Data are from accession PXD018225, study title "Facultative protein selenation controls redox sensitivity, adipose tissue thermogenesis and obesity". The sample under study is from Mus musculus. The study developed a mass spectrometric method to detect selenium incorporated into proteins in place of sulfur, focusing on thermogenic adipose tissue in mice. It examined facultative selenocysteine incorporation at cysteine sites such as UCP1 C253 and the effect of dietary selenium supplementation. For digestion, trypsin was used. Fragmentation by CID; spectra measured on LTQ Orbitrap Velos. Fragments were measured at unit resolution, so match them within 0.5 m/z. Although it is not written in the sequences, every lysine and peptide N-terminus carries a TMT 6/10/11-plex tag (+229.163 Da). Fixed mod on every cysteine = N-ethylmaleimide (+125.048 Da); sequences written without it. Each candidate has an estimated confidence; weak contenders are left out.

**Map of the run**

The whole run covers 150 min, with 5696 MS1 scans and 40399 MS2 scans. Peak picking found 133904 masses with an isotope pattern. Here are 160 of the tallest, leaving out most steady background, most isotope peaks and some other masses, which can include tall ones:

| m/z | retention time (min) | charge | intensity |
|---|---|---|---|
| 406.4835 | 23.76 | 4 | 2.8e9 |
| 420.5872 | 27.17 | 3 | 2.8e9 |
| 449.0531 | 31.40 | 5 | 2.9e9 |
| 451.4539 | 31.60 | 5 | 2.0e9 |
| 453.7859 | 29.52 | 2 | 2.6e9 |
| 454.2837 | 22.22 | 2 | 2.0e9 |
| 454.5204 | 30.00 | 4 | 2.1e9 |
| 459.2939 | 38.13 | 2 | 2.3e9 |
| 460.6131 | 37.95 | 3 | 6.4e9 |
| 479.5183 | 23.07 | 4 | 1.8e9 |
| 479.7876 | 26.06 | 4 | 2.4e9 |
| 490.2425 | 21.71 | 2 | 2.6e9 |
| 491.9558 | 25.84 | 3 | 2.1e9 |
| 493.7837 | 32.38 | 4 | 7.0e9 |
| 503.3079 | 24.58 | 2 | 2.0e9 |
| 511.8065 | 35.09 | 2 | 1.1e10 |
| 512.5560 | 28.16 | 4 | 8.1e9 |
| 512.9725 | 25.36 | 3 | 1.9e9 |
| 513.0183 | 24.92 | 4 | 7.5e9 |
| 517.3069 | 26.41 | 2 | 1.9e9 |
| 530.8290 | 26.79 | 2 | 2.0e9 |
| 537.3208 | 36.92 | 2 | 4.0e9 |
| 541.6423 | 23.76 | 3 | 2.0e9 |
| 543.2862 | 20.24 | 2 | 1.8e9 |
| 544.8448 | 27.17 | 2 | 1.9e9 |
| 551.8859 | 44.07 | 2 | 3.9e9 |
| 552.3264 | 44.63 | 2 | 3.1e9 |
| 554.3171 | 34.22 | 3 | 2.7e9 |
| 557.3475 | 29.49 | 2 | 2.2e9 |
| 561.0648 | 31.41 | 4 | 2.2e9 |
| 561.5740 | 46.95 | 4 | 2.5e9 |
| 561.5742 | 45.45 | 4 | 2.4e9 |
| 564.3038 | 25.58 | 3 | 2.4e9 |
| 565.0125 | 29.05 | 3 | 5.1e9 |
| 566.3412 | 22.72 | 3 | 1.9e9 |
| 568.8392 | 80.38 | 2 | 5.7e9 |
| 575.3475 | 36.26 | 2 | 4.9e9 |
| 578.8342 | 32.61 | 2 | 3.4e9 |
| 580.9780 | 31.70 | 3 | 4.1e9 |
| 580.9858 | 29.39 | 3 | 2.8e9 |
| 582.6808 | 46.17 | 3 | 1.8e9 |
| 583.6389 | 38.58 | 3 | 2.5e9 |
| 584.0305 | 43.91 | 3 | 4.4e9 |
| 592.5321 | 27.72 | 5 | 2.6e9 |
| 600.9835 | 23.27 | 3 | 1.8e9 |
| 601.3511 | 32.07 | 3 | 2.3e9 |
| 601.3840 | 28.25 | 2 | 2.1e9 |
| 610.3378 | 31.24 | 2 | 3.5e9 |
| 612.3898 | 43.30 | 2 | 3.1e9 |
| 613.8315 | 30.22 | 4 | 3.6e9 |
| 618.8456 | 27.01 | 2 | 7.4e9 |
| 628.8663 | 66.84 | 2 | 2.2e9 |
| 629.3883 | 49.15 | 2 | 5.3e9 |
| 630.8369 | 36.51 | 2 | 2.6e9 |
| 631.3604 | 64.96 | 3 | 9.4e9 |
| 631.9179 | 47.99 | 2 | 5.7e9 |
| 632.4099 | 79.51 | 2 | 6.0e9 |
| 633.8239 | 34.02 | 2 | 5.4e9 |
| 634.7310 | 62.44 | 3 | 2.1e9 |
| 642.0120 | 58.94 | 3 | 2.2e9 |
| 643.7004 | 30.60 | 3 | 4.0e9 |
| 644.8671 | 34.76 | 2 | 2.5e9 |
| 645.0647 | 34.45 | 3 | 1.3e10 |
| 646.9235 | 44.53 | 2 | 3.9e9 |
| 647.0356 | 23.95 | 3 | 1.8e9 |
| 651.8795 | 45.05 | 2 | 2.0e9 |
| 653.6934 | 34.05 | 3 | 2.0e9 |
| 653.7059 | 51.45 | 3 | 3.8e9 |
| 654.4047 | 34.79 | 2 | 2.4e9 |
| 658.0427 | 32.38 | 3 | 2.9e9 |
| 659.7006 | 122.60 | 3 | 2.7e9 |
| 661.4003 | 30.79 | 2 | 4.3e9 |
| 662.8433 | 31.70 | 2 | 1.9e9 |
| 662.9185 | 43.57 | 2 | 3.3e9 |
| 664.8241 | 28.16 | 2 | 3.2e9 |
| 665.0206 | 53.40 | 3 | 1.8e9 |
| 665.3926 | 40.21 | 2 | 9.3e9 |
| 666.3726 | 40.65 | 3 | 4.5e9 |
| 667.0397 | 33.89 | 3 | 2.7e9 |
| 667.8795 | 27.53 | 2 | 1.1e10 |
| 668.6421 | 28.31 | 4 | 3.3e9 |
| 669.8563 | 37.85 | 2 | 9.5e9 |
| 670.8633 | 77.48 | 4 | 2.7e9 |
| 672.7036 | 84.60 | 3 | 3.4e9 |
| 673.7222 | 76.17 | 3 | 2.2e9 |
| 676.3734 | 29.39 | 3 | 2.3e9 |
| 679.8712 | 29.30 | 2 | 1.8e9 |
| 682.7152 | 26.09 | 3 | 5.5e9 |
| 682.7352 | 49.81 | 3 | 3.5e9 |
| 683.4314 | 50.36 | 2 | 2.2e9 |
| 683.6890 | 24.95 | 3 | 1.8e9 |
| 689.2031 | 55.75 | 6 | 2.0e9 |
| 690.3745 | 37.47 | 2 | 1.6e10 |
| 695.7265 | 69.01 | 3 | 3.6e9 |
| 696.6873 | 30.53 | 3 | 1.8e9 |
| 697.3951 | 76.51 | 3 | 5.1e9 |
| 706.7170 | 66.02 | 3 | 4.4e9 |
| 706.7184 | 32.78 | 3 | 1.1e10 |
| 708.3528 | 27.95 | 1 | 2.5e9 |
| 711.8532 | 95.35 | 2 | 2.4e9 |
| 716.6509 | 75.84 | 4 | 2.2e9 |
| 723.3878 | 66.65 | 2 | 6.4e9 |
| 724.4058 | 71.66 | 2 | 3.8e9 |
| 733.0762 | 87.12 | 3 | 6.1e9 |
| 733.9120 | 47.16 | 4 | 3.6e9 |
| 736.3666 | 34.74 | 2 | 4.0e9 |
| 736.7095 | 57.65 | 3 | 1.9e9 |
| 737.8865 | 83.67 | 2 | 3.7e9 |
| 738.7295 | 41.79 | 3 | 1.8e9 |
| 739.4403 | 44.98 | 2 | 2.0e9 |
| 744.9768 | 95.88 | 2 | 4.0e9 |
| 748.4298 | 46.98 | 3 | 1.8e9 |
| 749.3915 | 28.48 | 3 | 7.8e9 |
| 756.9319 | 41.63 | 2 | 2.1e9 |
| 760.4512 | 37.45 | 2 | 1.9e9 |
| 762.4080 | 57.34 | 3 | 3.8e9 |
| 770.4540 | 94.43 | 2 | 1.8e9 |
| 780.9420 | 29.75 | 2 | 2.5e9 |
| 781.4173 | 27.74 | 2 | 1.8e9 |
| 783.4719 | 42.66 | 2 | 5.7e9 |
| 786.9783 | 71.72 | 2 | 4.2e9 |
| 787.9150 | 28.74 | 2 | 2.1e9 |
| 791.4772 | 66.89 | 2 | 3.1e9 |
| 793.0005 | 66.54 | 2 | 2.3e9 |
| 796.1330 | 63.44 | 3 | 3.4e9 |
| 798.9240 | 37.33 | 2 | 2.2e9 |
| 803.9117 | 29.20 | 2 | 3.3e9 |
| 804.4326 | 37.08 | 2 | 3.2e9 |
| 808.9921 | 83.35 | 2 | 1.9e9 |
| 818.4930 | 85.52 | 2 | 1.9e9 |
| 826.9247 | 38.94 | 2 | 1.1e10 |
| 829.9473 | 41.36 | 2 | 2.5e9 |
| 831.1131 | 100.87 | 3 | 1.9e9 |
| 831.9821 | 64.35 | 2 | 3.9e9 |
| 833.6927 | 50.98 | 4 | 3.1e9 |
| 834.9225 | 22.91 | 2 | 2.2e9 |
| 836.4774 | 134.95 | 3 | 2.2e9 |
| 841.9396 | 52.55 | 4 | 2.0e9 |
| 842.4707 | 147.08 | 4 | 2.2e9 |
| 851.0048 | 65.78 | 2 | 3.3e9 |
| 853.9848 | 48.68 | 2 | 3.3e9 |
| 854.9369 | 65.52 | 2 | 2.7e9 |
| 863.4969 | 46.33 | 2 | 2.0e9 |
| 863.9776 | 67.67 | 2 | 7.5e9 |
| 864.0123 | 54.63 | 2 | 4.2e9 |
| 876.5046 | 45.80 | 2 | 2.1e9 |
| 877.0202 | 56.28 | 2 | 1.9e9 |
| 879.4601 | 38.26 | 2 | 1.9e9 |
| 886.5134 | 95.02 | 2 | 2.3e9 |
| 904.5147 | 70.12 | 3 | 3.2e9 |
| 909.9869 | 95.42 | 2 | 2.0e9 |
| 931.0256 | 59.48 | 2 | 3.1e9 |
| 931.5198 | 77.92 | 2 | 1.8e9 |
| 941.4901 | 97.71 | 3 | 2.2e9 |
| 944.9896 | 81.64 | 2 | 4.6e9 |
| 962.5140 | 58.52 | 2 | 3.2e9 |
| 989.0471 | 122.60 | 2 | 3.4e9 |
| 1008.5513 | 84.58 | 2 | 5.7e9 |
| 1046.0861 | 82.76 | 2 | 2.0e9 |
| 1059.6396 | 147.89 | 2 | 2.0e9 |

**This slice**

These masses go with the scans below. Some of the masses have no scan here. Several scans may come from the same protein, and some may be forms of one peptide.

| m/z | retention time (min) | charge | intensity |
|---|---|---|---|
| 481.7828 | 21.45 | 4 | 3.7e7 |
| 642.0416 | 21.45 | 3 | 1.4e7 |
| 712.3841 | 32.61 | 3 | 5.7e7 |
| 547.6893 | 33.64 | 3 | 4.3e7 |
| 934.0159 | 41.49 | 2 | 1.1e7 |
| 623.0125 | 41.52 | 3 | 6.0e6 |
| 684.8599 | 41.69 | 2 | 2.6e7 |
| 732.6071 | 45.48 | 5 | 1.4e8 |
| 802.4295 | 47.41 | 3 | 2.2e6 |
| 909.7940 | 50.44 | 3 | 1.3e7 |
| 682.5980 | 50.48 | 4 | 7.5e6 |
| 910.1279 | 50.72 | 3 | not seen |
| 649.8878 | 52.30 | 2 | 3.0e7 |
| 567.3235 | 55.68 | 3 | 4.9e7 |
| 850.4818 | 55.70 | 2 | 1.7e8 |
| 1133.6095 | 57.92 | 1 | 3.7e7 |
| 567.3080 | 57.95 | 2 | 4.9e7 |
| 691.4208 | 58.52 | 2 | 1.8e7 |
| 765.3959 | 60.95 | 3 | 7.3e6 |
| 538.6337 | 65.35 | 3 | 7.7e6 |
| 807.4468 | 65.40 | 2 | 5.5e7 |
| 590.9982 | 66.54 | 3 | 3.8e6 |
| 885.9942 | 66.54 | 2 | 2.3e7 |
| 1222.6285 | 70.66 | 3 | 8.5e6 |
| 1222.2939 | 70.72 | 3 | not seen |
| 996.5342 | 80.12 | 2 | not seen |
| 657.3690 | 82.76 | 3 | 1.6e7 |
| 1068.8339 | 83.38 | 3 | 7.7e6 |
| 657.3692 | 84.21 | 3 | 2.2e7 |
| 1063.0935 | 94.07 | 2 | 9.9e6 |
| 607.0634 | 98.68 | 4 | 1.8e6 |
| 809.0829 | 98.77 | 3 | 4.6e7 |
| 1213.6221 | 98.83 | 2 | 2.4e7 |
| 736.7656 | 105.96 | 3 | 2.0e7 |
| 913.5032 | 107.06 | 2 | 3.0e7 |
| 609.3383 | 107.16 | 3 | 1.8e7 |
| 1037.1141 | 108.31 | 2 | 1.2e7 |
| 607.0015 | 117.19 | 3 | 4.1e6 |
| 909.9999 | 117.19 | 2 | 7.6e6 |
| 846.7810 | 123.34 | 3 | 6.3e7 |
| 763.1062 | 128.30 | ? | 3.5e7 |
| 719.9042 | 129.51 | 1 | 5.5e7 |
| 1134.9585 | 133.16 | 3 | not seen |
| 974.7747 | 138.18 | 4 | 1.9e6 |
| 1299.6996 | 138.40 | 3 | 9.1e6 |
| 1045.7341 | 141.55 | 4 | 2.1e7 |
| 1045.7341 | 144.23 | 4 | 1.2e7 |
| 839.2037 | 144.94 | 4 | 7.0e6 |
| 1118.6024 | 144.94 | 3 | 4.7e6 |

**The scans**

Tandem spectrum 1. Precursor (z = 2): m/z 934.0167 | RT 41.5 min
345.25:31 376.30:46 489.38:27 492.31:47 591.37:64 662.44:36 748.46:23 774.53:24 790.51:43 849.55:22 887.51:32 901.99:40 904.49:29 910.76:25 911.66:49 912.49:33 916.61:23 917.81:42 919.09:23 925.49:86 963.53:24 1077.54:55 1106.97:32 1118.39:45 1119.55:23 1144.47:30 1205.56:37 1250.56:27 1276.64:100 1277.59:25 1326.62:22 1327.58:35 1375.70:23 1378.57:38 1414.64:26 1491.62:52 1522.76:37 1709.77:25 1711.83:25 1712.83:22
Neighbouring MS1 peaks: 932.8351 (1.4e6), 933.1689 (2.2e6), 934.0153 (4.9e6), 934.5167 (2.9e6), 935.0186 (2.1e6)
Fragment annotation:
y1 376.30
y2 489.38
y4 748.46
y5 849.55
y6 963.53
y7 1077.54
y8 1205.56
y9 1276.64
y10 1375.70
y11 1522.76
b1 345.25
b2 492.31
b3 591.37
b4 662.44
b5 790.51
b6 904.49
b9 1250.56
b10 1378.57
b11 1491.62
b6-NH3 887.51
parent-H2O(2+) 925.49
y9 iso1 1277.59
Putative peptide: DFVAQNNTMQIK (99%)

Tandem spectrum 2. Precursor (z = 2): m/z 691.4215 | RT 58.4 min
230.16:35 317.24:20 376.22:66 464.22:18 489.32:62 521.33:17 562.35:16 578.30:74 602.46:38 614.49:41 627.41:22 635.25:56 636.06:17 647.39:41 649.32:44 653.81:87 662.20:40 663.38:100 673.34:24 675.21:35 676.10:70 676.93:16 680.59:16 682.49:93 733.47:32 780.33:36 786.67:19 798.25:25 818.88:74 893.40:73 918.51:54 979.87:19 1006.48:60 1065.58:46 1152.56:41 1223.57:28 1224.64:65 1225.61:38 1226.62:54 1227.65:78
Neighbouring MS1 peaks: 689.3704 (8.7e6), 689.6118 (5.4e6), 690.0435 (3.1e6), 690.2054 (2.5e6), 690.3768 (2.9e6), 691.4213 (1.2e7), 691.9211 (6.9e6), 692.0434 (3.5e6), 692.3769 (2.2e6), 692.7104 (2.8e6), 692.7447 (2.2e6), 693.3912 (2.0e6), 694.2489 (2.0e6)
Fragment annotation:
y1 376.22
y2 489.32
y3 602.46
y4 733.47
y6 918.51
y7 1065.58
b1 317.24
b2 464.22
b3 521.33
b4 649.32
b5 780.33
b6 893.40
b7 1006.48
parent-H2O(2+) 682.49
Putative peptide: SFGQMLLK (99%)

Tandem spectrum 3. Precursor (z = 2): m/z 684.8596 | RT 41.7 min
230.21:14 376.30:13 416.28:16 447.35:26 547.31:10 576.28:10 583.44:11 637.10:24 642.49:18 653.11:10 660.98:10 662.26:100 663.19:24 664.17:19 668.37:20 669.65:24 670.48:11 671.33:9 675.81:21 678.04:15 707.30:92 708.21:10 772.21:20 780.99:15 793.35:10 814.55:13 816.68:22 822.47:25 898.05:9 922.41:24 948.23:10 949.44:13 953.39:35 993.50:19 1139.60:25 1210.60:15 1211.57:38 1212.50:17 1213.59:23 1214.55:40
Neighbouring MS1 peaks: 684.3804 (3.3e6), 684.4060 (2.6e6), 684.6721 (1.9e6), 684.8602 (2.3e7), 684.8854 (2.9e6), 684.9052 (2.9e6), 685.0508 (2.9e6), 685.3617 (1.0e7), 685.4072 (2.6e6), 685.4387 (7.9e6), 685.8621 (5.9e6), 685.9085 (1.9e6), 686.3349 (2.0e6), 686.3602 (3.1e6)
Fragment annotation:
y1 376.30
y2 447.35
y3 576.28
y4 707.30
y5 822.47
y6 953.39
b1 416.28
b2 547.31
b3 662.26
b4 793.35
b5 922.41
b6 993.50
parent-H2O(2+) 675.81
b3 iso1 663.19
y4 iso1 708.21
Putative peptide: WMDMEAK (99%)

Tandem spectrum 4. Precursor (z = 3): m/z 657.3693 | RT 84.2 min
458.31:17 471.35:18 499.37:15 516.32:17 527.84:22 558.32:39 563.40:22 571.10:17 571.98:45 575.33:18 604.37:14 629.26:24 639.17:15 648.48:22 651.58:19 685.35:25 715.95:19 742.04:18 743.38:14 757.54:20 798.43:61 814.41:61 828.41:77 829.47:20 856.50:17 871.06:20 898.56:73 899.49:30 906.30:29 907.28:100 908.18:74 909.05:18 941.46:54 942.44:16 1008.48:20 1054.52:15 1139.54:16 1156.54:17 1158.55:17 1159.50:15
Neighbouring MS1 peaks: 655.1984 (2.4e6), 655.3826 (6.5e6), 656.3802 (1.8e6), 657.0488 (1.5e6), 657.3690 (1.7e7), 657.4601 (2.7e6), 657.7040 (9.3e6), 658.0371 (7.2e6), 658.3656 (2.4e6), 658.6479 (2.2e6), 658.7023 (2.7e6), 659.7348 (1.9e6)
Fragment annotation:
y4 575.33
y10(2+) 571.98
y13(2+) 814.41
b4 828.41
b5 941.46
b6 1054.52
b7(2+) 563.40
b13(2+) 898.56
y4-NH3 558.32
y5-H2O 685.35
parent-H2O(3+) 651.58
b4 iso1 829.47
b5 iso1 942.44
Putative peptide: ICQELIAAAQPFRR (99%)

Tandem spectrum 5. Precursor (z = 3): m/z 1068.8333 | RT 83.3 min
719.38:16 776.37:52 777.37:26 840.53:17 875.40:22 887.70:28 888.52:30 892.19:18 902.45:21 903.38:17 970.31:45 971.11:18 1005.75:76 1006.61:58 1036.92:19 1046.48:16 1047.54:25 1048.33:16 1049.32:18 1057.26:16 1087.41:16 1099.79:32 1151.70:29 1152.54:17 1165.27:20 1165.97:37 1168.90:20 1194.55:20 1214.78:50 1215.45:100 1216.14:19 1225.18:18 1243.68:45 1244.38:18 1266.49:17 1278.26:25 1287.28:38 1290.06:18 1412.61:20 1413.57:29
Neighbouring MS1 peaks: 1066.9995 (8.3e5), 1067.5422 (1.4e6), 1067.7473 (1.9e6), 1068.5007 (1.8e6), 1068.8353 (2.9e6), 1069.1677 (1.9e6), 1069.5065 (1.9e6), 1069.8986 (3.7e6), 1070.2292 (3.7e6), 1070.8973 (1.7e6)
Fragment annotation:
y7 719.38
y8 776.37
y9 875.40
y12 1194.55
y14 1412.61
y22(2+) 1151.70
b6 902.45
b15(2+) 970.31
b16(2+) 1005.75
b18(2+) 1099.79
b19(2+) 1165.27
b20(2+) 1214.78
y11-NH3 1046.48
y8 iso1 777.37
Putative peptide: FSHDADPEVSYNSIFAMGMVGSGTNNAR isolated at M+1 (50%) / FSHDADPEVSYN(deam)SIFAMGMVGSGTNNAR (25%)
The 1 Da shift has two readings: isotope or deamidation.

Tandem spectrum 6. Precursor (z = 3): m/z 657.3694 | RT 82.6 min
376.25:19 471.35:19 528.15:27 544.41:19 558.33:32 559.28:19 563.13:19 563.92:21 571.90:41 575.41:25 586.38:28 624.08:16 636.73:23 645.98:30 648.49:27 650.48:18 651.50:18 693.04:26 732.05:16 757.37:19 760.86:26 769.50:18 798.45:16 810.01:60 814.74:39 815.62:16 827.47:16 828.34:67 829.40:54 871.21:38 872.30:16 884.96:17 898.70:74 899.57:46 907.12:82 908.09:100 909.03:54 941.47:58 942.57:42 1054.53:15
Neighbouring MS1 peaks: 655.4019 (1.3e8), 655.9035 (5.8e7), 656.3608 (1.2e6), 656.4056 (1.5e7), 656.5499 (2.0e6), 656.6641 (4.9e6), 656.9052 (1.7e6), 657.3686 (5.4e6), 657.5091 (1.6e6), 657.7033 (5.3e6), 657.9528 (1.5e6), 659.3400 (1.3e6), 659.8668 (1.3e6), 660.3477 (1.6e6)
Same precursor as scan 4, but 2 min earlier. Recurring here: that scan's b4, b5, b6, b13(2+), y4, y10(2+) and y13(2+).
Fragment annotation:
y4 575.41
y10(2+) 571.90
y11(2+) 636.73
y13(2+) 814.74
b4 828.34
b5 941.47
b6 1054.53
b13(2+) 898.70
y6-NH3 757.37
b5 iso1 942.57
Putative peptide: ICQELIAAAQPFRR (99%)

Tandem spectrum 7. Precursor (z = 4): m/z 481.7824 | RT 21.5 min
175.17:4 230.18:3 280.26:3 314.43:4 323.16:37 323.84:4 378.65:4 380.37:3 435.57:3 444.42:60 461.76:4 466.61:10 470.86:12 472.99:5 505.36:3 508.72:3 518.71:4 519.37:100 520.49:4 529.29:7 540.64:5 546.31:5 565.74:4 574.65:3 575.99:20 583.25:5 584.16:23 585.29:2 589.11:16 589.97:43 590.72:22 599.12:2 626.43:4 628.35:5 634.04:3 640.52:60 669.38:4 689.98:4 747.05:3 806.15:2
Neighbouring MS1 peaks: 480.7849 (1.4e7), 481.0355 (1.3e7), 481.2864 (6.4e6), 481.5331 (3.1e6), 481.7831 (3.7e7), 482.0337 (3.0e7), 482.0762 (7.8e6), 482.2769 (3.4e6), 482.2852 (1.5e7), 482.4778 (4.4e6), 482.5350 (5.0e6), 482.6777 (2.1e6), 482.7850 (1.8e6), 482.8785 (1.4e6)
Fragment annotation:
y1 175.17
y4 546.31
y5(2+) 323.16
y7(2+) 444.42
y9(2+) 583.25
y10(2+) 634.04
y11(2+) 669.38
b5(2+) 519.37
b6(2+) 575.99
b7(2+) 640.52
b8(2+) 689.98
b9(2+) 747.05
b11(3+) 584.16
y4-NH3 529.29
y5-NH3 628.35
Putative peptide: KATYDIEVNTRR (99%)

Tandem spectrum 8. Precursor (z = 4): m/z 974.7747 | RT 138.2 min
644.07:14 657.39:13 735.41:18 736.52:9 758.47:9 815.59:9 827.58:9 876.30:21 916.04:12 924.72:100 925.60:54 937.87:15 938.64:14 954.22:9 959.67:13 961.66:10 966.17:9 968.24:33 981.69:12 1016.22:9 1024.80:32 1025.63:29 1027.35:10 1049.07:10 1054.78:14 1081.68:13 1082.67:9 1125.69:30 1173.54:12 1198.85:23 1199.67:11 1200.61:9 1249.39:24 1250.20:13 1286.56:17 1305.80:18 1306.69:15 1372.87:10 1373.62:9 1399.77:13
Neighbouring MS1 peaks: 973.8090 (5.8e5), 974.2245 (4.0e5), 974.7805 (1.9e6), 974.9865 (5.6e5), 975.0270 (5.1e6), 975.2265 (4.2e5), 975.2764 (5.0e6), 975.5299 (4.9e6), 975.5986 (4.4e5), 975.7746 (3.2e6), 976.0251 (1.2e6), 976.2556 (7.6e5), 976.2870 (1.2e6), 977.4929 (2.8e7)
Fragment annotation:
y4 735.41
y12(2+) 968.24
y14(2+) 1081.68
y16(2+) 1198.85
y17(2+) 1249.39
y18(2+) 1305.80
b4 657.39
b5 758.47
b9 1173.54
b10 1286.56
b11 1399.77
b16(2+) 981.69
y11(2+) or b15(2+) 924.72
b17(2+) or y13(2+) 1024.80
y4 iso1 736.52
Putative peptide: SNLLTQDN(deam)GILTFSNLSPGQYYFKPMMK (80%) / SNLLTQ(deam)DNGILTFSNLSPGQYYFKPMMK (5%)
Positional isomers that this scan does not fully resolve.

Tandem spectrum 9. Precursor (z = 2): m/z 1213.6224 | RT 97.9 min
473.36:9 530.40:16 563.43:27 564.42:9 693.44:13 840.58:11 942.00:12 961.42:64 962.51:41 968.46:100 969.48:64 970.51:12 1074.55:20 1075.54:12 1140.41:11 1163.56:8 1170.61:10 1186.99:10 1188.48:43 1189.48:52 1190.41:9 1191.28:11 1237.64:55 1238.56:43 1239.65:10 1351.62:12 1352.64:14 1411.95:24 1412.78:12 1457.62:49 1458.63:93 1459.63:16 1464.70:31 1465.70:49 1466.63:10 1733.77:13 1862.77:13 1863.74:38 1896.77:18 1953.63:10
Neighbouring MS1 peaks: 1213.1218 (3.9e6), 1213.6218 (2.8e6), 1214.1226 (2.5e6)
Fragment annotation:
y2 473.36
y3 530.40
y4 693.44
y5 840.58
y7 968.46
y9 1140.41
y10 1237.64
y11 1351.62
y12 1464.70
y15 1862.77
b3 563.43
b6 961.42
b7 1074.55
b8 1188.48
b11 1457.62
b8-H2O 1170.61
b3 iso1 564.42
b6 iso1 962.51
y7 iso1 969.48
b7 iso1 1075.54
y10 iso1 1238.56
Putative peptide: FGEPWDLNPGDGAFYGPK isolated at M+1 (65%) / FGEPWDLN(deam)PGDGAFYGPK (35%)
The 1 Da shift has two readings: isotope or deamidation.

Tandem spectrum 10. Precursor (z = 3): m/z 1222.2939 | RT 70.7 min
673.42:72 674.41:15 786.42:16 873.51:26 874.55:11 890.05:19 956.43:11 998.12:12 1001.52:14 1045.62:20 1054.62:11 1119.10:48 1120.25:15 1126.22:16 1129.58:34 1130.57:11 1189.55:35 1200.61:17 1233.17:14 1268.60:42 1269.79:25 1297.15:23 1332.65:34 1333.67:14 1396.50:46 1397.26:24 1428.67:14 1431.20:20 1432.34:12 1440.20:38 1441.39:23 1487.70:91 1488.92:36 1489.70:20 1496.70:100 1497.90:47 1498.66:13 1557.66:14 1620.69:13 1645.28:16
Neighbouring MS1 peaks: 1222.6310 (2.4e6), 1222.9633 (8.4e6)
Fragment annotation:
y4 673.42
y5 786.42
y6 873.51
y7 1001.52
y9 1129.58
y10 1200.61
y11 1428.67
y12 1557.66
b5 1045.62
b12(2+) 890.05
b14(2+) 998.12
b16(2+) 1119.10
b17(2+) 1233.17
b18(2+) 1268.60
b19(2+) 1297.15
b20(2+) 1332.65
b21(2+) 1396.50
b22(2+) 1440.20
b23(2+) 1496.70
b26(2+) 1645.28
b22-H2O(2+) 1431.20
b23-H2O(2+) 1487.70
b15(2+) or y8-H2O 1054.62
y4 iso1 674.41
y6 iso1 874.55
y9 iso1 1130.57
Putative peptide: KVEETVATSEMDESLECAGAQSLPAEK (99%)

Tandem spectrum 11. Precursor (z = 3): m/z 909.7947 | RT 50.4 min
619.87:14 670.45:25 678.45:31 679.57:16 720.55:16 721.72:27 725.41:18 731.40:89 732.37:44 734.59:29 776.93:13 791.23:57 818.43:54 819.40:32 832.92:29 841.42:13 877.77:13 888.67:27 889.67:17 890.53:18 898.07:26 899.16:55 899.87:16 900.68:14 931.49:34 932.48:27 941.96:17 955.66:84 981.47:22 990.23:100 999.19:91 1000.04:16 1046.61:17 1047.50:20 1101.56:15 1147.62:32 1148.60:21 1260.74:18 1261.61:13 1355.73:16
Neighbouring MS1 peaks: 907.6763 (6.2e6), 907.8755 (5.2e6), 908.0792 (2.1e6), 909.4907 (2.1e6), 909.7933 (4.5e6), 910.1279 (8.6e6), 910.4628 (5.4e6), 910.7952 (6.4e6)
Fragment annotation:
y4 731.40
y5 818.43
y6 931.49
y7 1046.61
y8 1147.62
y9 1260.74
y14(2+) 899.87
b8 1101.56
b9(2+) 619.87
b10(2+) 670.45
b11(2+) 734.59
b12(2+) 791.23
b13(2+) 841.42
b14(2+) 899.16
b15(2+) 955.66
b16(2+) 999.19
b17(2+) 1047.50
b11-H2O(2+) 725.41
y4 iso1 732.37
y5 iso1 819.40
y8 iso1 1148.60
y9 iso1 1261.61
Putative peptide: EVCVSGGDHTQLTDLSPEEK (99%)

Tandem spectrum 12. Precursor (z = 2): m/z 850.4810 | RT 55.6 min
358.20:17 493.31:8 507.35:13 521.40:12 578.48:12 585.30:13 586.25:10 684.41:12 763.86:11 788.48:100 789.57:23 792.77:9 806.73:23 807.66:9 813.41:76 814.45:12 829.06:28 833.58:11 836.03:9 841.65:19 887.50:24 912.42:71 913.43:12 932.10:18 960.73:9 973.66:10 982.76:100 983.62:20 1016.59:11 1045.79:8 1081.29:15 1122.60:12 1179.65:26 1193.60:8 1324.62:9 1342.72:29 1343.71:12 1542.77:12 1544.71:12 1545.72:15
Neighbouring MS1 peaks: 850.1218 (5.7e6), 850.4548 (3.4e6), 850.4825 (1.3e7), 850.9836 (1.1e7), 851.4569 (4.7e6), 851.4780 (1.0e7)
Fragment annotation:
y2 507.35
y3 578.48
y5 788.48
y6 887.50
y7 1016.59
y8 1179.65
y9 1342.72
b1 358.20
b2 521.40
b3 684.41
b4 813.41
b5 912.42
b7 1122.60
b8 1193.60
b9 1324.62
a2 493.31
parent-H2O(2+) 841.65
y5 iso1 789.57
b4 iso1 814.45
b5 iso1 913.43
y9 iso1 1343.71
Putative peptide: QYYEVPIAMK (99%)

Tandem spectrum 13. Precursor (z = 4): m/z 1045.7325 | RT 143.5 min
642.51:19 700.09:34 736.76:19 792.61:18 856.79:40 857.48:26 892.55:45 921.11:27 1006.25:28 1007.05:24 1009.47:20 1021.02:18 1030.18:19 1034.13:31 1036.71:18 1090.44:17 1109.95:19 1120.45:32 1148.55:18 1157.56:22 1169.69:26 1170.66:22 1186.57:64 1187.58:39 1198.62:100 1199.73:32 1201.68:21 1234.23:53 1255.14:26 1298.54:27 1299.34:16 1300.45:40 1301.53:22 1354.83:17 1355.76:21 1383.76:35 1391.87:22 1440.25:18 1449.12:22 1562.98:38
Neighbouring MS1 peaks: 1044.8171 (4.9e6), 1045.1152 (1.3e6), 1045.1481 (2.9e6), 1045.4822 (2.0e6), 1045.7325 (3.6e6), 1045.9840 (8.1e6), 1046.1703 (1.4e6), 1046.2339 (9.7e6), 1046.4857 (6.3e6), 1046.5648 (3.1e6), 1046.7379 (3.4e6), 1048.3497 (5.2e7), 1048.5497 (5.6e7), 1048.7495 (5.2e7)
Fragment annotation:
b9 1300.45
b13(2+) 892.55
y11-H2O 1090.44
b22-H2O(2+) 1354.83
b9 iso1 1301.53
Putative peptide: DEQEETPEIIEQIPASESNVEEM(ox)AQAAESQANDVGF (50%) / DEQEETPEIIEQIP(ox)ASESNVEEMAQAAESQANDVGF (5%)
Positional isomers that this scan does not fully resolve.

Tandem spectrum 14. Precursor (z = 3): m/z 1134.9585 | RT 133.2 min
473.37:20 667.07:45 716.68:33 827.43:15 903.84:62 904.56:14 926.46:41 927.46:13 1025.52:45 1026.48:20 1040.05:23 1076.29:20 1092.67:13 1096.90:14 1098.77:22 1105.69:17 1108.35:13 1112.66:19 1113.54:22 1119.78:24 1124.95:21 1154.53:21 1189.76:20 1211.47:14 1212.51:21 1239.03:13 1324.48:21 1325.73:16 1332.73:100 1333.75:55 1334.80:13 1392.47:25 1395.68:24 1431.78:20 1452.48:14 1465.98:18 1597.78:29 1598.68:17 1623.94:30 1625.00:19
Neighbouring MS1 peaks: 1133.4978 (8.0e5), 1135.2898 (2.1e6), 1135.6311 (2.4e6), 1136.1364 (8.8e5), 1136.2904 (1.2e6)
Fragment annotation:
y2 473.37
y7 1332.73
y7(2+) 667.07
y8 1431.78
y8(2+) 716.68
y15(2+) 1040.05
y16(2+) 1096.90
y17(2+) 1124.95
y18(2+) 1189.76
y19(2+) 1239.03
y21(2+) 1324.48
b5 827.43
b6 926.46
b7 1025.52
b8 1154.53
b9 1211.47
b11 1395.68
b13 1597.78
b22(2+) 1392.47
b23(2+) 1465.98
y12(2+) or b16-H2O(2+) 903.84
b6 iso1 927.46
b7 iso1 1026.48
y7 iso1 1333.75
b13 iso1 1598.68
Putative peptide: YFSEAVVEGLASDGGLFVPEKEFPK (99%)

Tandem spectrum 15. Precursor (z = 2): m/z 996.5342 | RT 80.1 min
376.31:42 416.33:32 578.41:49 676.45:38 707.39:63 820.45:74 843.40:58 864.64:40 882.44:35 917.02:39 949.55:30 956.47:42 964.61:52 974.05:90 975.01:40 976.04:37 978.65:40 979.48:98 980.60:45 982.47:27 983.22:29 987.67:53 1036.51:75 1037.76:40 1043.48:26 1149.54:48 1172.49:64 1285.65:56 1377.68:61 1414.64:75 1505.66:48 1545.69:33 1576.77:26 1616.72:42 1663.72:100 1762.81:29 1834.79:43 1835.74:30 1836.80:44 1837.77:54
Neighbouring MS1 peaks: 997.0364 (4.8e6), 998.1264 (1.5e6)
Fragment annotation:
y1 376.31
y3 578.41
y4 707.39
y5 820.45
y6 949.55
y7 1036.51
y8 1149.54
y9 1377.68
y10 1505.66
y11 1576.77
y12 1663.72
b2 416.33
b5 843.40
b6 956.47
b7 1043.48
b8 1172.49
b9 1285.65
b10 1414.64
b11 1545.69
b12 1616.72
parent-H2O(2+) 987.67
Putative peptide: VSAQCLSEIEMAK (99%)

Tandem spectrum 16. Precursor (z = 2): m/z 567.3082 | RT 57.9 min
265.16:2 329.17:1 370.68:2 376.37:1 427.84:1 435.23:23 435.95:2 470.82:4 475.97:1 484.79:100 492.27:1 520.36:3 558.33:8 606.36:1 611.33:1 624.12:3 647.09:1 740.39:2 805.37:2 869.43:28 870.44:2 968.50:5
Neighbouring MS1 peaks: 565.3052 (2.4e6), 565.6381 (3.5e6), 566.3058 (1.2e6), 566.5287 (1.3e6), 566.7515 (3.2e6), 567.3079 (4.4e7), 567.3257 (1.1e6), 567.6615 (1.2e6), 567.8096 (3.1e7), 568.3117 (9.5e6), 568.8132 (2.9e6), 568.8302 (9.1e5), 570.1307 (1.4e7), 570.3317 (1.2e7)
Fragment annotation:
y2 265.16
y7 805.37
b1 329.17
b4 611.33
b5 740.39
b6 869.43
b7 968.50
parent-H2O(2+) 558.33
b6 iso1 870.44
Putative peptide: VPNAEEVF (99%)

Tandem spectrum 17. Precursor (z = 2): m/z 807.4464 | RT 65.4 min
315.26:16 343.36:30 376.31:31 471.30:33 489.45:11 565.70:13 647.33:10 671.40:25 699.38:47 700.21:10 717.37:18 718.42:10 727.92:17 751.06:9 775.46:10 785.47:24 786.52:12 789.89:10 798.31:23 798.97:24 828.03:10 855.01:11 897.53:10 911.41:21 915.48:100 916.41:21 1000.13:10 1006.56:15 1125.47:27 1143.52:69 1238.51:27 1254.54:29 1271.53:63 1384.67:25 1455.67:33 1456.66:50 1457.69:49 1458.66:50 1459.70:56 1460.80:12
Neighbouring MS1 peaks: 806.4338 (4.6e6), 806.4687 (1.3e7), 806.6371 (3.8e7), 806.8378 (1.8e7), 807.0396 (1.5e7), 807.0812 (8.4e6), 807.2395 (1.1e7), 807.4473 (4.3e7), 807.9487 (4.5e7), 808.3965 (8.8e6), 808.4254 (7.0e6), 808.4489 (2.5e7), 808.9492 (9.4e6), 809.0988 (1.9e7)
Fragment annotation:
y1 376.31
y2 489.45
y3 717.37
y5 915.48
y6 1143.52
y7 1271.53
b1 343.36
b2 471.30
b3 699.38
b5 897.53
b6 1125.47
b7 1238.51
y7-NH3 1254.54
a1 315.26
a3 671.40
parent-H2O(2+) 798.31
b3 iso1 700.21
y3 iso1 718.42
y5 iso1 916.41
Putative peptide: LQCPTCIK (99%)

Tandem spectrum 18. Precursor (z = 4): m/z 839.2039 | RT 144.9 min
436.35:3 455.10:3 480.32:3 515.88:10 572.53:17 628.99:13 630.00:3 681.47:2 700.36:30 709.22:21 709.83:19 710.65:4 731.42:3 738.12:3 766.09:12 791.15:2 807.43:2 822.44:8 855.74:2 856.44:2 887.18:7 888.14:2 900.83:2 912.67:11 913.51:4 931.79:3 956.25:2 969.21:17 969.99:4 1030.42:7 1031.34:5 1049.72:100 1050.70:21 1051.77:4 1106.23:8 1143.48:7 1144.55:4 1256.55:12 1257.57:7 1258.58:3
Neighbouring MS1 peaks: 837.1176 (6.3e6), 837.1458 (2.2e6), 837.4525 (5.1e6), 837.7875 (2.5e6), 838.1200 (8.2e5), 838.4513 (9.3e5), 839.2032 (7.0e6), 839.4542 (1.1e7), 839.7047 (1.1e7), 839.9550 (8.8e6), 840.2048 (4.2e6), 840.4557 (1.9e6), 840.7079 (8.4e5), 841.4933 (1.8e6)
Fragment annotation:
y11(2+) 709.22
y12(2+) 766.09
y13(2+) 822.44
y14(2+) 887.18
y17(2+) 1049.72
y17(3+) 700.36
y18(2+) 1106.23
b5 731.42
b7 1030.42
b7(2+) 515.88
b8 1143.48
b8(2+) 572.53
b9 1256.55
b9(2+) 628.99
b14(2+) 912.67
b15(2+) 969.21
b7 iso1 1031.34
b8 iso1 1144.55
b9 iso1 1257.57
Putative peptide: AVMEACALLPDLEILPSGDRTEIGEK (90%)

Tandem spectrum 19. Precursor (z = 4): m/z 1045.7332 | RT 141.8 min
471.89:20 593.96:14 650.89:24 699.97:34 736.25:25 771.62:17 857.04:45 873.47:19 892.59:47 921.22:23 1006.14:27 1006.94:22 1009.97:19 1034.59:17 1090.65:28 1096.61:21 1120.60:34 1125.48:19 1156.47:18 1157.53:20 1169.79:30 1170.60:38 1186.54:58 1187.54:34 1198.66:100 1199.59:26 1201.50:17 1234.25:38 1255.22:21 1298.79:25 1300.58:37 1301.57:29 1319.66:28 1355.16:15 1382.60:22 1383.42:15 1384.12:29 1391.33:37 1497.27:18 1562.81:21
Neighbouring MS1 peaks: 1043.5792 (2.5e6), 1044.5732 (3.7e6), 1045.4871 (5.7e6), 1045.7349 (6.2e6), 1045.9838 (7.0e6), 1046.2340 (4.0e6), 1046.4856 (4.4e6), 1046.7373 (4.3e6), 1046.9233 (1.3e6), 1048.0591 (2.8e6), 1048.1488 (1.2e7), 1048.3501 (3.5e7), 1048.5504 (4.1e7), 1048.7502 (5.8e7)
Fragment annotation:
b9 1300.58
b9(2+) 650.89
b13(2+) 892.59
b20(2+) 1234.25
b8-NH3 1170.60
b9 iso1 1301.57
Putative peptide: DEQEETPEIIEQIPASESNVEEM(ox)AQAAESQANDVGF (50%) / DEQEETPEIIEQIP(ox)ASESNVEEMAQAAESQANDVGF (5%)
Positional isomers that this scan does not fully resolve.

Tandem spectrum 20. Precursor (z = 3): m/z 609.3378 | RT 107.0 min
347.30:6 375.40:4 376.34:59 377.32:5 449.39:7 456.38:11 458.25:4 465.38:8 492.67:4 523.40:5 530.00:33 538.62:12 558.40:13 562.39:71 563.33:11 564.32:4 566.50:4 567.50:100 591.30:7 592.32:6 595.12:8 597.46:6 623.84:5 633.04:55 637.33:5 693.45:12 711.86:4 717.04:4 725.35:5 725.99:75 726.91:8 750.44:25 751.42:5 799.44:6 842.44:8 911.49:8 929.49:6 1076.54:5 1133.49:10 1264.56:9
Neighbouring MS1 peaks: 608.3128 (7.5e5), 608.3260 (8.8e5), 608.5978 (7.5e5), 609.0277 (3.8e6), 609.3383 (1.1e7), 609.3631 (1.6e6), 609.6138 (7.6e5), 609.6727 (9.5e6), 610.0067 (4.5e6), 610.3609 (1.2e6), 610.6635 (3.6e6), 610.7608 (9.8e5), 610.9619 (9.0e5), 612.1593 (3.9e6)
Fragment annotation:
y1 376.34
y2 562.39
y3 693.45
y3(2+) 347.30
y4 750.44
y5(2+) 449.39
y6(2+) 492.67
b2 458.25
b6 842.44
b7 929.49
b7(2+) 465.38
b8 1076.54
b8(2+) 538.62
b9 1133.49
b9(2+) 567.50
b10 1264.56
b10(2+) 633.04
b11(2+) 725.99
b7-H2O 911.49
b7-H2O(2+) 456.38
b8-H2O(2+) 530.00
b9-H2O(2+) 558.40
b10-H2O(2+) 623.84
b11-H2O(2+) 717.04
y1 iso1 377.32
y2 iso1 563.33
y4 iso1 751.42
Putative peptide: IDPSSLSFGMWK (99%)

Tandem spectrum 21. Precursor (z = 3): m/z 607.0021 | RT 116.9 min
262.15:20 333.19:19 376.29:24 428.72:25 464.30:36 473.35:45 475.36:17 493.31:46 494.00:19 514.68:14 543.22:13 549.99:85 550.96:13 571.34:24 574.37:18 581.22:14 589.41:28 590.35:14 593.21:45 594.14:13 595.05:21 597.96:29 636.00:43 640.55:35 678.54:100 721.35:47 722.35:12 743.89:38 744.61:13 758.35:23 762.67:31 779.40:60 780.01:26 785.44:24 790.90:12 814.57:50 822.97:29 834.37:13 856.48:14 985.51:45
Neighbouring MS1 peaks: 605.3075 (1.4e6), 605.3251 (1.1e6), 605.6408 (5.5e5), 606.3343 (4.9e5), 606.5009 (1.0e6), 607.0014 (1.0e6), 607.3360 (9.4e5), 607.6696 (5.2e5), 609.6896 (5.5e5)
Fragment annotation:
y2 262.15
y3 333.19
y4 464.30
y5 593.21
y6 721.35
y7 834.37
y10(2+) 574.37
b3 571.34
b5 785.44
b6 856.48
b6(2+) 428.72
b7 985.51
b7(2+) 493.31
b8(2+) 549.99
b10(2+) 678.54
b11(2+) 743.89
b12(2+) 779.40
b13(2+) 822.97
y5 iso1 594.14
y6 iso1 722.35
Putative peptide: LDLTLAELQEMASR (99%)

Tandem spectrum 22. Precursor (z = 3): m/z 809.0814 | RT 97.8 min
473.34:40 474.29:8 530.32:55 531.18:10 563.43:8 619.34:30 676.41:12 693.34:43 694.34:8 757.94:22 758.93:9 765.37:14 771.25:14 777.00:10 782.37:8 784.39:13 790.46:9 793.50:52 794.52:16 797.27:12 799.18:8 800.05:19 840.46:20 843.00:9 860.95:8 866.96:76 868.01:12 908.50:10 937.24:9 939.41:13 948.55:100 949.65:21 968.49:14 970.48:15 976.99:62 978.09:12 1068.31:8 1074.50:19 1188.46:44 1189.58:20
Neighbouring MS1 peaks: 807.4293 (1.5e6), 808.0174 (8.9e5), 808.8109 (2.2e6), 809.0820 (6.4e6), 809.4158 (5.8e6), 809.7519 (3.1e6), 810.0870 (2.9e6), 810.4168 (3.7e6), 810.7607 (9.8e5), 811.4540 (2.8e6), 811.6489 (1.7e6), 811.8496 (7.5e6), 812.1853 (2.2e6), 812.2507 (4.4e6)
Fragment annotation:
y2 473.34
y3 530.32
y4 693.34
y5 840.46
y7 968.49
y10(2+) 619.34
y11(2+) 676.41
y13(2+) 790.46
b7 1074.50
b8 1188.46
b12(2+) 757.94
b13(2+) 793.50
b14(2+) 866.96
b15(2+) 948.55
b16(2+) 976.99
b13-H2O(2+) 784.39
b15-H2O(2+) 939.41
y2 iso1 474.29
y3 iso1 531.18
y4 iso1 694.34
b8 iso1 1189.58
Putative peptide: FGEPWDLNPGDGAFYGPK (99%)

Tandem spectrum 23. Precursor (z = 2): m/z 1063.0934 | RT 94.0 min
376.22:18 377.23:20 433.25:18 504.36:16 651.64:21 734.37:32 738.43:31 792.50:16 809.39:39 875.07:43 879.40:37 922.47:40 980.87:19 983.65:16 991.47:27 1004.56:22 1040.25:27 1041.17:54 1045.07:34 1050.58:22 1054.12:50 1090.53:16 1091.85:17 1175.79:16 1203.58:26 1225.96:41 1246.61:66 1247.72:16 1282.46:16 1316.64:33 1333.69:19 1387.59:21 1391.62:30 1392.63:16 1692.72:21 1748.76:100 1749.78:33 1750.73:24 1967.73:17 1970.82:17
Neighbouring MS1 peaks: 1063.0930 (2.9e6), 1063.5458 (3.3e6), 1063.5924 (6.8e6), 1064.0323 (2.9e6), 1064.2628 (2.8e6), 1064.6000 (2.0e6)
Fragment annotation:
y1 376.22
y2 433.25
y3 504.36
y5 738.43
y6 809.39
y7 922.47
y10 1246.61
y11 1333.69
y16 1748.76
y16(2+) 875.07
b1 377.23
b7 879.40
b9 1090.53
b10 1203.58
b11 1316.64
b12 1387.59
b15 1692.72
b6 or y6-NH3 792.50
parent-H2O(2+) 1054.12
y10 iso1 1247.72
Putative peptide: FPSGSSSPNILASFAGK (99%)

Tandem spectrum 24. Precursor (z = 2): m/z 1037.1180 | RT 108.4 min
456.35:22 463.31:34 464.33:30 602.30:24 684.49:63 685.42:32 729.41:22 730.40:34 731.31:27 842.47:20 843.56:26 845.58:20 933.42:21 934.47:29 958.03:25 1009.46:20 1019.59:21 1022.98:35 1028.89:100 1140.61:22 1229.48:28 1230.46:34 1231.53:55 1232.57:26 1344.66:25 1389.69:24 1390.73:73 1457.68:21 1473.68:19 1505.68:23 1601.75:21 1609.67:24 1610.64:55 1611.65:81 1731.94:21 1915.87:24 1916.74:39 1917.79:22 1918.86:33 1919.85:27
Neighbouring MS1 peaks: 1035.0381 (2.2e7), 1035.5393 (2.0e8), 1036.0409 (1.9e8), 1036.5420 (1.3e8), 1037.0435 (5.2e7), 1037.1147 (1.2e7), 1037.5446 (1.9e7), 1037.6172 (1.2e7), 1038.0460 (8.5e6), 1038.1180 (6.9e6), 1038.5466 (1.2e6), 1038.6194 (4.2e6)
Fragment annotation:
y6 933.42
y10 1389.69
b2 456.35
b4 684.49
b8 1140.61
b7-H2O 1009.46
b4 iso1 685.42
Putative peptide: LLLDNTQIMNALQK (60%)

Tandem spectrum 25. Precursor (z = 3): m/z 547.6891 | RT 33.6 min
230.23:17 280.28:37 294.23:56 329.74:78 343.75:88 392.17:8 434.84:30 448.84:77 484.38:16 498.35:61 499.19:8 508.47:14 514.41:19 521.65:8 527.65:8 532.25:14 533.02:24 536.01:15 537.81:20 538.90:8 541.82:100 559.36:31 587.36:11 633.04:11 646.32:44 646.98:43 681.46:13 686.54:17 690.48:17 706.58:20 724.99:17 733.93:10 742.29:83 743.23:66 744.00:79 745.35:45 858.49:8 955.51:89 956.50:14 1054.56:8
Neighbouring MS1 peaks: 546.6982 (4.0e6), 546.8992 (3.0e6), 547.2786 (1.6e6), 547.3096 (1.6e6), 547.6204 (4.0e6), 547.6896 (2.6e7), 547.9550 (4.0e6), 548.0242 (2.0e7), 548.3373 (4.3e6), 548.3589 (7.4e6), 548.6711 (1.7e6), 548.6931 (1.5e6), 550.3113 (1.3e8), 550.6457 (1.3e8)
Fragment annotation:
y5(2+) 280.28
y6 646.32
y7 745.35
y8 858.49
y9 955.51
y10 1054.56
y10(2+) 527.65
b1 587.36
b1(2+) 294.23
b2 686.54
b2(2+) 343.75
b3(2+) 392.17
b4(2+) 448.84
b5(2+) 498.35
b8(2+) 646.98
b9(2+) 690.48
b10(2+) 733.93
b6-H2O(2+) 533.02
b9-H2O(2+) 681.46
b10-H2O(2+) 724.99
a1 or y5 559.36
y9 iso1 956.50
Putative peptide: KVPLVSPISSR (99%)

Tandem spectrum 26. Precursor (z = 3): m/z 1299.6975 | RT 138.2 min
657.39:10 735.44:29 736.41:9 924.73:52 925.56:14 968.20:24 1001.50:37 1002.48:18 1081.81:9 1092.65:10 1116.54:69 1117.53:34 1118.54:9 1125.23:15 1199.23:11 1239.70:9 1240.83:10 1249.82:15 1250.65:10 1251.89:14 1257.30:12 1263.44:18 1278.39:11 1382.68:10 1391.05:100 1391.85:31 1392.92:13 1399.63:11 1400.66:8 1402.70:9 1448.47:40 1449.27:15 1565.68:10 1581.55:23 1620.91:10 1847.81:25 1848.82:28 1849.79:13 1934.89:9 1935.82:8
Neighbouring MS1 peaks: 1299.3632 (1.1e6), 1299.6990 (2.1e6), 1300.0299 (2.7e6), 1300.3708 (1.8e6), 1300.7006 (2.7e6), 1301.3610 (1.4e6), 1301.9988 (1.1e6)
Fragment annotation:
y4 735.44
y5 1092.65
y6 1239.70
y7 1402.70
y8 1565.68
y11 1847.81
y12 1934.89
y12(2+) 968.20
y14(2+) 1081.81
y15(2+) 1125.23
y20(2+) 1391.05
y21(2+) 1448.47
b4 657.39
b7 1001.50
b8 1116.54
b11 1399.63
b24(2+) 1581.55
b11-NH3 1382.68
b15(2+) or y11(2+) 924.73
y4 iso1 736.41
b7 iso1 1002.48
b8 iso1 1117.53
b11 iso1 1400.66
y12 iso1 1935.82
Putative peptide: SNLLTQDN(deam)GILTFSNLSPGQYYFKPMMK isolated at M+1 (80%) / SNLLTQDNGILTFSN(deam)LSPGQYYFKPMMK isolated at M+1 (5%)

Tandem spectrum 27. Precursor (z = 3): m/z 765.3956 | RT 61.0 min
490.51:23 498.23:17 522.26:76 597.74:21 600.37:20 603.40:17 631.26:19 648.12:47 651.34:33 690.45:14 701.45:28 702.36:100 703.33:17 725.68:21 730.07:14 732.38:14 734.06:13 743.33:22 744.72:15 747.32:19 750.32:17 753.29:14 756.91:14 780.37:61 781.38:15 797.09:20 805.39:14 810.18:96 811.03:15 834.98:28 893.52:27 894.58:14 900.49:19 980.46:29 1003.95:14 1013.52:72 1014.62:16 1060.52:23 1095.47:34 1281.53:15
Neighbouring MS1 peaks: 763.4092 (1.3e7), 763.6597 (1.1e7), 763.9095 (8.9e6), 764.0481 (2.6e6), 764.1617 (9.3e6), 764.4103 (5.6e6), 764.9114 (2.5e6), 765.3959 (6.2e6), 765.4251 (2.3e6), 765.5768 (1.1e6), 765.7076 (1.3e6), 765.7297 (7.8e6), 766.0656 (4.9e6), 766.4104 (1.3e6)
Fragment annotation:
y4 522.26
y5 651.34
y6 780.37
y7 893.52
y8 980.46
y9 1095.47
y10 1281.53
y13(2+) 797.09
b4 631.26
b5 702.36
b7 900.49
b8 1013.52
b9(2+) 600.37
b11(2+) 701.45
b16(2+) 1003.95
b17(2+) 1060.52
b5 iso1 703.33
y7 iso1 894.58
b8 iso1 1014.62
Putative peptide: SQDAAPTLWDSLEEPHIR (99%)

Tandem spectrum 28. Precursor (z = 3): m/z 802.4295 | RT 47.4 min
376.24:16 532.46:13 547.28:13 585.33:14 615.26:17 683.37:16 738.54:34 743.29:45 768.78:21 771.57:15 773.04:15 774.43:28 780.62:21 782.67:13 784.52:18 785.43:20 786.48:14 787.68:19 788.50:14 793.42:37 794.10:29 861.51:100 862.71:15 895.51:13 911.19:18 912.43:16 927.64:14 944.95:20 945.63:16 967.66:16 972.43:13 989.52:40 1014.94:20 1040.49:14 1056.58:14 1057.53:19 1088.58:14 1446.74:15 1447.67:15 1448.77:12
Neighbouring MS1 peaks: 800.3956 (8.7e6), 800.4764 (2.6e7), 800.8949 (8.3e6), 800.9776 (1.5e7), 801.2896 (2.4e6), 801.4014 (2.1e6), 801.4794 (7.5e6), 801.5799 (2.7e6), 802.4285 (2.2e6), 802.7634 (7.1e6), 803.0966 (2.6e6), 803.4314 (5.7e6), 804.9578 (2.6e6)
Fragment annotation:
y10 1040.49
y15(2+) 768.78
y17(2+) 861.51
b5 782.67
b15(2+) 895.51
b16(2+) 944.95
b4 or b11(2+) 683.37
b18-H2O(2+) or y20-H2O(2+) 1014.94
Putative peptide: ENLPVSPDGNLPQQAVSAPSR (35%)

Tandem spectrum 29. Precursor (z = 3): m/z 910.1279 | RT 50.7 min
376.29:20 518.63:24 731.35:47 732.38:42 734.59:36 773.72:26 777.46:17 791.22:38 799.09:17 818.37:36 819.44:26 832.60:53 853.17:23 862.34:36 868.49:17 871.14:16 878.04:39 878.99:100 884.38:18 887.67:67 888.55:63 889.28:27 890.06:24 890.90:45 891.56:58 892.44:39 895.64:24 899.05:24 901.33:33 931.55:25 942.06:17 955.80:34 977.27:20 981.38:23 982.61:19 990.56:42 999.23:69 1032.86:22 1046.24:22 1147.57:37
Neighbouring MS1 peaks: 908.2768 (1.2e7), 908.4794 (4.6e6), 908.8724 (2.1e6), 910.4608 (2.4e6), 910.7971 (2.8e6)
Fragment annotation:
y1 376.29
y4 731.35
y5 818.37
y6 931.55
y8 1147.57
b11(2+) 734.59
b12(2+) 791.22
b14(2+) 899.05
b15(2+) 955.80
b16(2+) 999.23
Putative peptide: EVCVSGGDHTQLTDLSPEEK isolated at M+1 (90%)

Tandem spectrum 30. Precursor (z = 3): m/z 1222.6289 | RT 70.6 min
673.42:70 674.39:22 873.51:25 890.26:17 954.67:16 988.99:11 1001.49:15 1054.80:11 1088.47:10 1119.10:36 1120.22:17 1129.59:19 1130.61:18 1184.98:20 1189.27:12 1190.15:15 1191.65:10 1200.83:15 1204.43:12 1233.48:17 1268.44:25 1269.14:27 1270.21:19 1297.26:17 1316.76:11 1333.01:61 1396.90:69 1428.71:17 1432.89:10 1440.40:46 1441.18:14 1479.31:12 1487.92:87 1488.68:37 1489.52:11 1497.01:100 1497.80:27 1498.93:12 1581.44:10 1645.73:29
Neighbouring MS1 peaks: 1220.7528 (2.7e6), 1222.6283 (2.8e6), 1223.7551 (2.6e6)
Fragment annotation:
y4 673.42
y6 873.51
y9 1129.59
y11 1428.71
b8 1316.76
b12(2+) 890.26
b13(2+) 954.67
b15(2+) 1054.80
b16(2+) 1119.10
b17(2+) 1233.48
b18(2+) 1268.44
b19(2+) 1297.26
b20(2+) 1333.01
b21(2+) 1396.90
b22(2+) 1440.40
b23(2+) 1497.01
b14-H2O(2+) 988.99
b23-H2O(2+) 1487.92
y7 or y16(2+) 1001.49
b26(2+) or b11-H2O 1645.73
y4 iso1 674.39
Putative peptide: KVEETVATSEMDESLECAGAQSLPAEK isolated at M+1 (99%)

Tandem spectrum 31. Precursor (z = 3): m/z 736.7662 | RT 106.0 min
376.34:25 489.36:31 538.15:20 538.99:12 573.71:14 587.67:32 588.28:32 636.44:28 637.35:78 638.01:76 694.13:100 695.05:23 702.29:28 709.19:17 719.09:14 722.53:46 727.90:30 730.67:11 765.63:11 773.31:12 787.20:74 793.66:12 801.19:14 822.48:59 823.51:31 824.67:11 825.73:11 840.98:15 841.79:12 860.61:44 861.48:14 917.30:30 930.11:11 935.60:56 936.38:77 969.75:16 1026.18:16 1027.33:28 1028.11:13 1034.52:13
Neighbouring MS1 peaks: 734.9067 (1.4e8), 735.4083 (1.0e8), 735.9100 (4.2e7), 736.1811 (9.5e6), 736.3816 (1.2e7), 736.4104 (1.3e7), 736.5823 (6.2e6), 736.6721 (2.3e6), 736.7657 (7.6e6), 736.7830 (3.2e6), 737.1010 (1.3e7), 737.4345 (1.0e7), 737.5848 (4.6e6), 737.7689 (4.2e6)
Fragment annotation:
y1 376.34
y2 489.36
y3 636.44
y4 765.63
y5 822.48
y6 935.60
y7 1034.52
b6(2+) 637.35
b7(2+) 694.13
b8(2+) 722.53
b9(2+) 787.20
b10(2+) 860.61
b11(2+) 917.30
y5 iso1 823.51
Putative peptide: KMCEVVLGEFLK (99%)

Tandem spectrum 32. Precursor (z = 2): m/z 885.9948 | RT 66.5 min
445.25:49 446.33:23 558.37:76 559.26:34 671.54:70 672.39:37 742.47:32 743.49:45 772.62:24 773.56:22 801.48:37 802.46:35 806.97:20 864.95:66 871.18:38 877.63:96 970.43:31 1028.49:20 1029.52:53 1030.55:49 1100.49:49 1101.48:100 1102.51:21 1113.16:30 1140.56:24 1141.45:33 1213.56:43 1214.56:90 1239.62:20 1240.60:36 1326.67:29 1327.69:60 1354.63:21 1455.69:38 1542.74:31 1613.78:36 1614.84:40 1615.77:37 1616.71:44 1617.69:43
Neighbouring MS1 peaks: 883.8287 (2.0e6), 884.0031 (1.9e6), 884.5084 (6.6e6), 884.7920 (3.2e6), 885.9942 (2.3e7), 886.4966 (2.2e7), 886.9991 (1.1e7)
Fragment annotation:
y8 801.48
y9 1029.52
y10 1100.49
y11 1213.56
y12 1326.67
b3 445.25
b4 558.37
b5 671.54
b6 742.47
b7 970.43
b9 1140.56
b10 1239.62
b4 iso1 559.26
b5 iso1 672.39
Putative peptide: SGALLACGIVNSGVR (99%)

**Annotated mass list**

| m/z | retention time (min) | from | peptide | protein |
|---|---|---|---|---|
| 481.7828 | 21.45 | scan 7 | KATYDIEVNTRR | Flot1 |
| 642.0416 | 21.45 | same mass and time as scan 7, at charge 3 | KATYDIEVNTRR | Flot1 |
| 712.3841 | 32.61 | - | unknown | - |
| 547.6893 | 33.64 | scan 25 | KVPLVSPISSR | Ccdc80 |
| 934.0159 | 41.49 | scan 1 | DFVAQNNTMQIK | Vac14 |
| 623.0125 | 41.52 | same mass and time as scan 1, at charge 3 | DFVAQNNTMQIK | Vac14 |
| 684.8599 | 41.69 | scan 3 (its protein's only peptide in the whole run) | WMDMEAK | Gcnt2 (rests on one peptide) |
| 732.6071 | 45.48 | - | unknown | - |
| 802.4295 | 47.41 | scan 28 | ENLPVSPDGNLPQQAVSAPSR (only a guess) | Tp53bp2, if the peptide is right |
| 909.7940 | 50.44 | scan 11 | EVCVSGGDHTQLTDLSPEEK | Akap12 |
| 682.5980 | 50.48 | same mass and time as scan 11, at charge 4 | EVCVSGGDHTQLTDLSPEEK | Akap12 |
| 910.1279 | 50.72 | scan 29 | EVCVSGGDHTQLTDLSPEEK isolated at M+1 | Akap12 |
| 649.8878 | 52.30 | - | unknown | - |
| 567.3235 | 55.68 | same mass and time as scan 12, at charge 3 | QYYEVPIAMK | Ccdc80 |
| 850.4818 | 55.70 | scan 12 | QYYEVPIAMK | Ccdc80 |
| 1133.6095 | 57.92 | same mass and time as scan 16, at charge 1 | VPNAEEVF | Tars2 |
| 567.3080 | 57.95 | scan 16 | VPNAEEVF | Tars2 |
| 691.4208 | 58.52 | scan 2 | SFGQMLLK | Zw10 |
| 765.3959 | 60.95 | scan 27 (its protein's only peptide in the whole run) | SQDAAPTLWDSLEEPHIR | Fmn1 (rests on one peptide) |
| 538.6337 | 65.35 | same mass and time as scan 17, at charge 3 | LQCPTCIK | Metap1 |
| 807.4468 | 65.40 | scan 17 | LQCPTCIK | Metap1 |
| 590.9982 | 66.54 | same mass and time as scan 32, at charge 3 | SGALLACGIVNSGVR | Psmd2 |
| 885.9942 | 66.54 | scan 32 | SGALLACGIVNSGVR | Psmd2 |
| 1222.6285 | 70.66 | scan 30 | KVEETVATSEMDESLECAGAQSLPAEK isolated at M+1 | Akap12 |
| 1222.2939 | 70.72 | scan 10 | KVEETVATSEMDESLECAGAQSLPAEK | Akap12 |
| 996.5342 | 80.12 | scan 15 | VSAQCLSEIEMAK | Flot1 |
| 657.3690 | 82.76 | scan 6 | ICQELIAAAQPFRR | Tars2 |
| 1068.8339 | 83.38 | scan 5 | FSHDADPEVSYNSIFAMGMVGSGTNNAR isolated at M+1 (uncertain) | Psmd2, if the peptide is right |
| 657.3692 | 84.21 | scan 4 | ICQELIAAAQPFRR | Tars2 |
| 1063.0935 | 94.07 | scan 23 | FPSGSSSPNILASFAGK | Ccdc80 |
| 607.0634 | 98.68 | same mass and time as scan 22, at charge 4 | FGEPWDLNPGDGAFYGPK | Tars2 |
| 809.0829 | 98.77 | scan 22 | FGEPWDLNPGDGAFYGPK | Tars2 |
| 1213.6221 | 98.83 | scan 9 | FGEPWDLNPGDGAFYGPK isolated at M+1 (uncertain) | Tars2 |
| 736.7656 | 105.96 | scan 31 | KMCEVVLGEFLK | Vac14 |
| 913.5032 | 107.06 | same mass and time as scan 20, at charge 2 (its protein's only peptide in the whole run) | IDPSSLSFGMWK | Scarb1 (rests on one peptide) |
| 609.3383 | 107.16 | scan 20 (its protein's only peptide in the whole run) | IDPSSLSFGMWK | Scarb1 (rests on one peptide) |
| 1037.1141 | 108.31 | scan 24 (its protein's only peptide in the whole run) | LLLDNTQIMNALQK (uncertain) | Orc4, if the peptide is right (rests on one peptide) |
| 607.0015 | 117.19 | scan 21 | LDLTLAELQEMASR | Tp53bp2 |
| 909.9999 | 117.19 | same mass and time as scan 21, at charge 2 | LDLTLAELQEMASR | Tp53bp2 |
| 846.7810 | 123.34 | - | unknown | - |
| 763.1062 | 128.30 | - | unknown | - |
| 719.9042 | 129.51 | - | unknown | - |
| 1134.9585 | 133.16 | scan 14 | YFSEAVVEGLASDGGLFVPEKEFPK | Thnsl1 |
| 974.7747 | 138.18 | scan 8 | SNLLTQDN(deam)GILTFSNLSPGQYYFKPMMK (site uncertain) | Nomo1 |
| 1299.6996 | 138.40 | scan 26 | SNLLTQDN(deam)GILTFSNLSPGQYYFKPMMK isolated at M+1 (uncertain) | Nomo1 |
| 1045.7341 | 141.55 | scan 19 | DEQEETPEIIEQIPASESNVEEM(ox)AQAAESQANDVGF (uncertain) | Akap12, if the peptide is right |
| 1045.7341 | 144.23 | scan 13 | DEQEETPEIIEQIPASESNVEEM(ox)AQAAESQANDVGF (uncertain) | Akap12, if the peptide is right |
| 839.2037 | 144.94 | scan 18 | AVMEACALLPDLEILPSGDRTEIGEK | Abcc1 |
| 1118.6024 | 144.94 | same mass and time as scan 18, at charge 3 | AVMEACALLPDLEILPSGDRTEIGEK | Abcc1 |

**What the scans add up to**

- Scans 1 and 31: 2 peptides of Protein VAC14 homolog (Vac14, Q80WQ2). These scans cover residues 39-50 and 234-245 of its 782 residues.
- Scans 4, 6, 9, 16 and 22: 3 peptides of Threonine--tRNA ligase, mitochondrial (Tars2, Q3UQ84). These scans cover residues 189-202, 527-544 and 716-723 of its 723 residues.
- Scans 7 and 15: 2 peptides of Flotillin-1 (Flot1, O08917). These scans cover residues 199-211 and 220-231 of its 428 residues.
- Scans 10, 11, 29 and 30: 2 peptides of A-kinase anchor protein 12 (Akap12, Q9WTQ5). These scans cover residues 452-471 and 1387-1413 of its 1684 residues. Scans 13 and 19 may belong here too.
- Scans 12, 23 and 25: 3 peptides of Coiled-coil domain-containing protein 80 (Ccdc80, Q8R2G6). These scans cover residues 37-47, 132-148 and 724-733 of its 949 residues.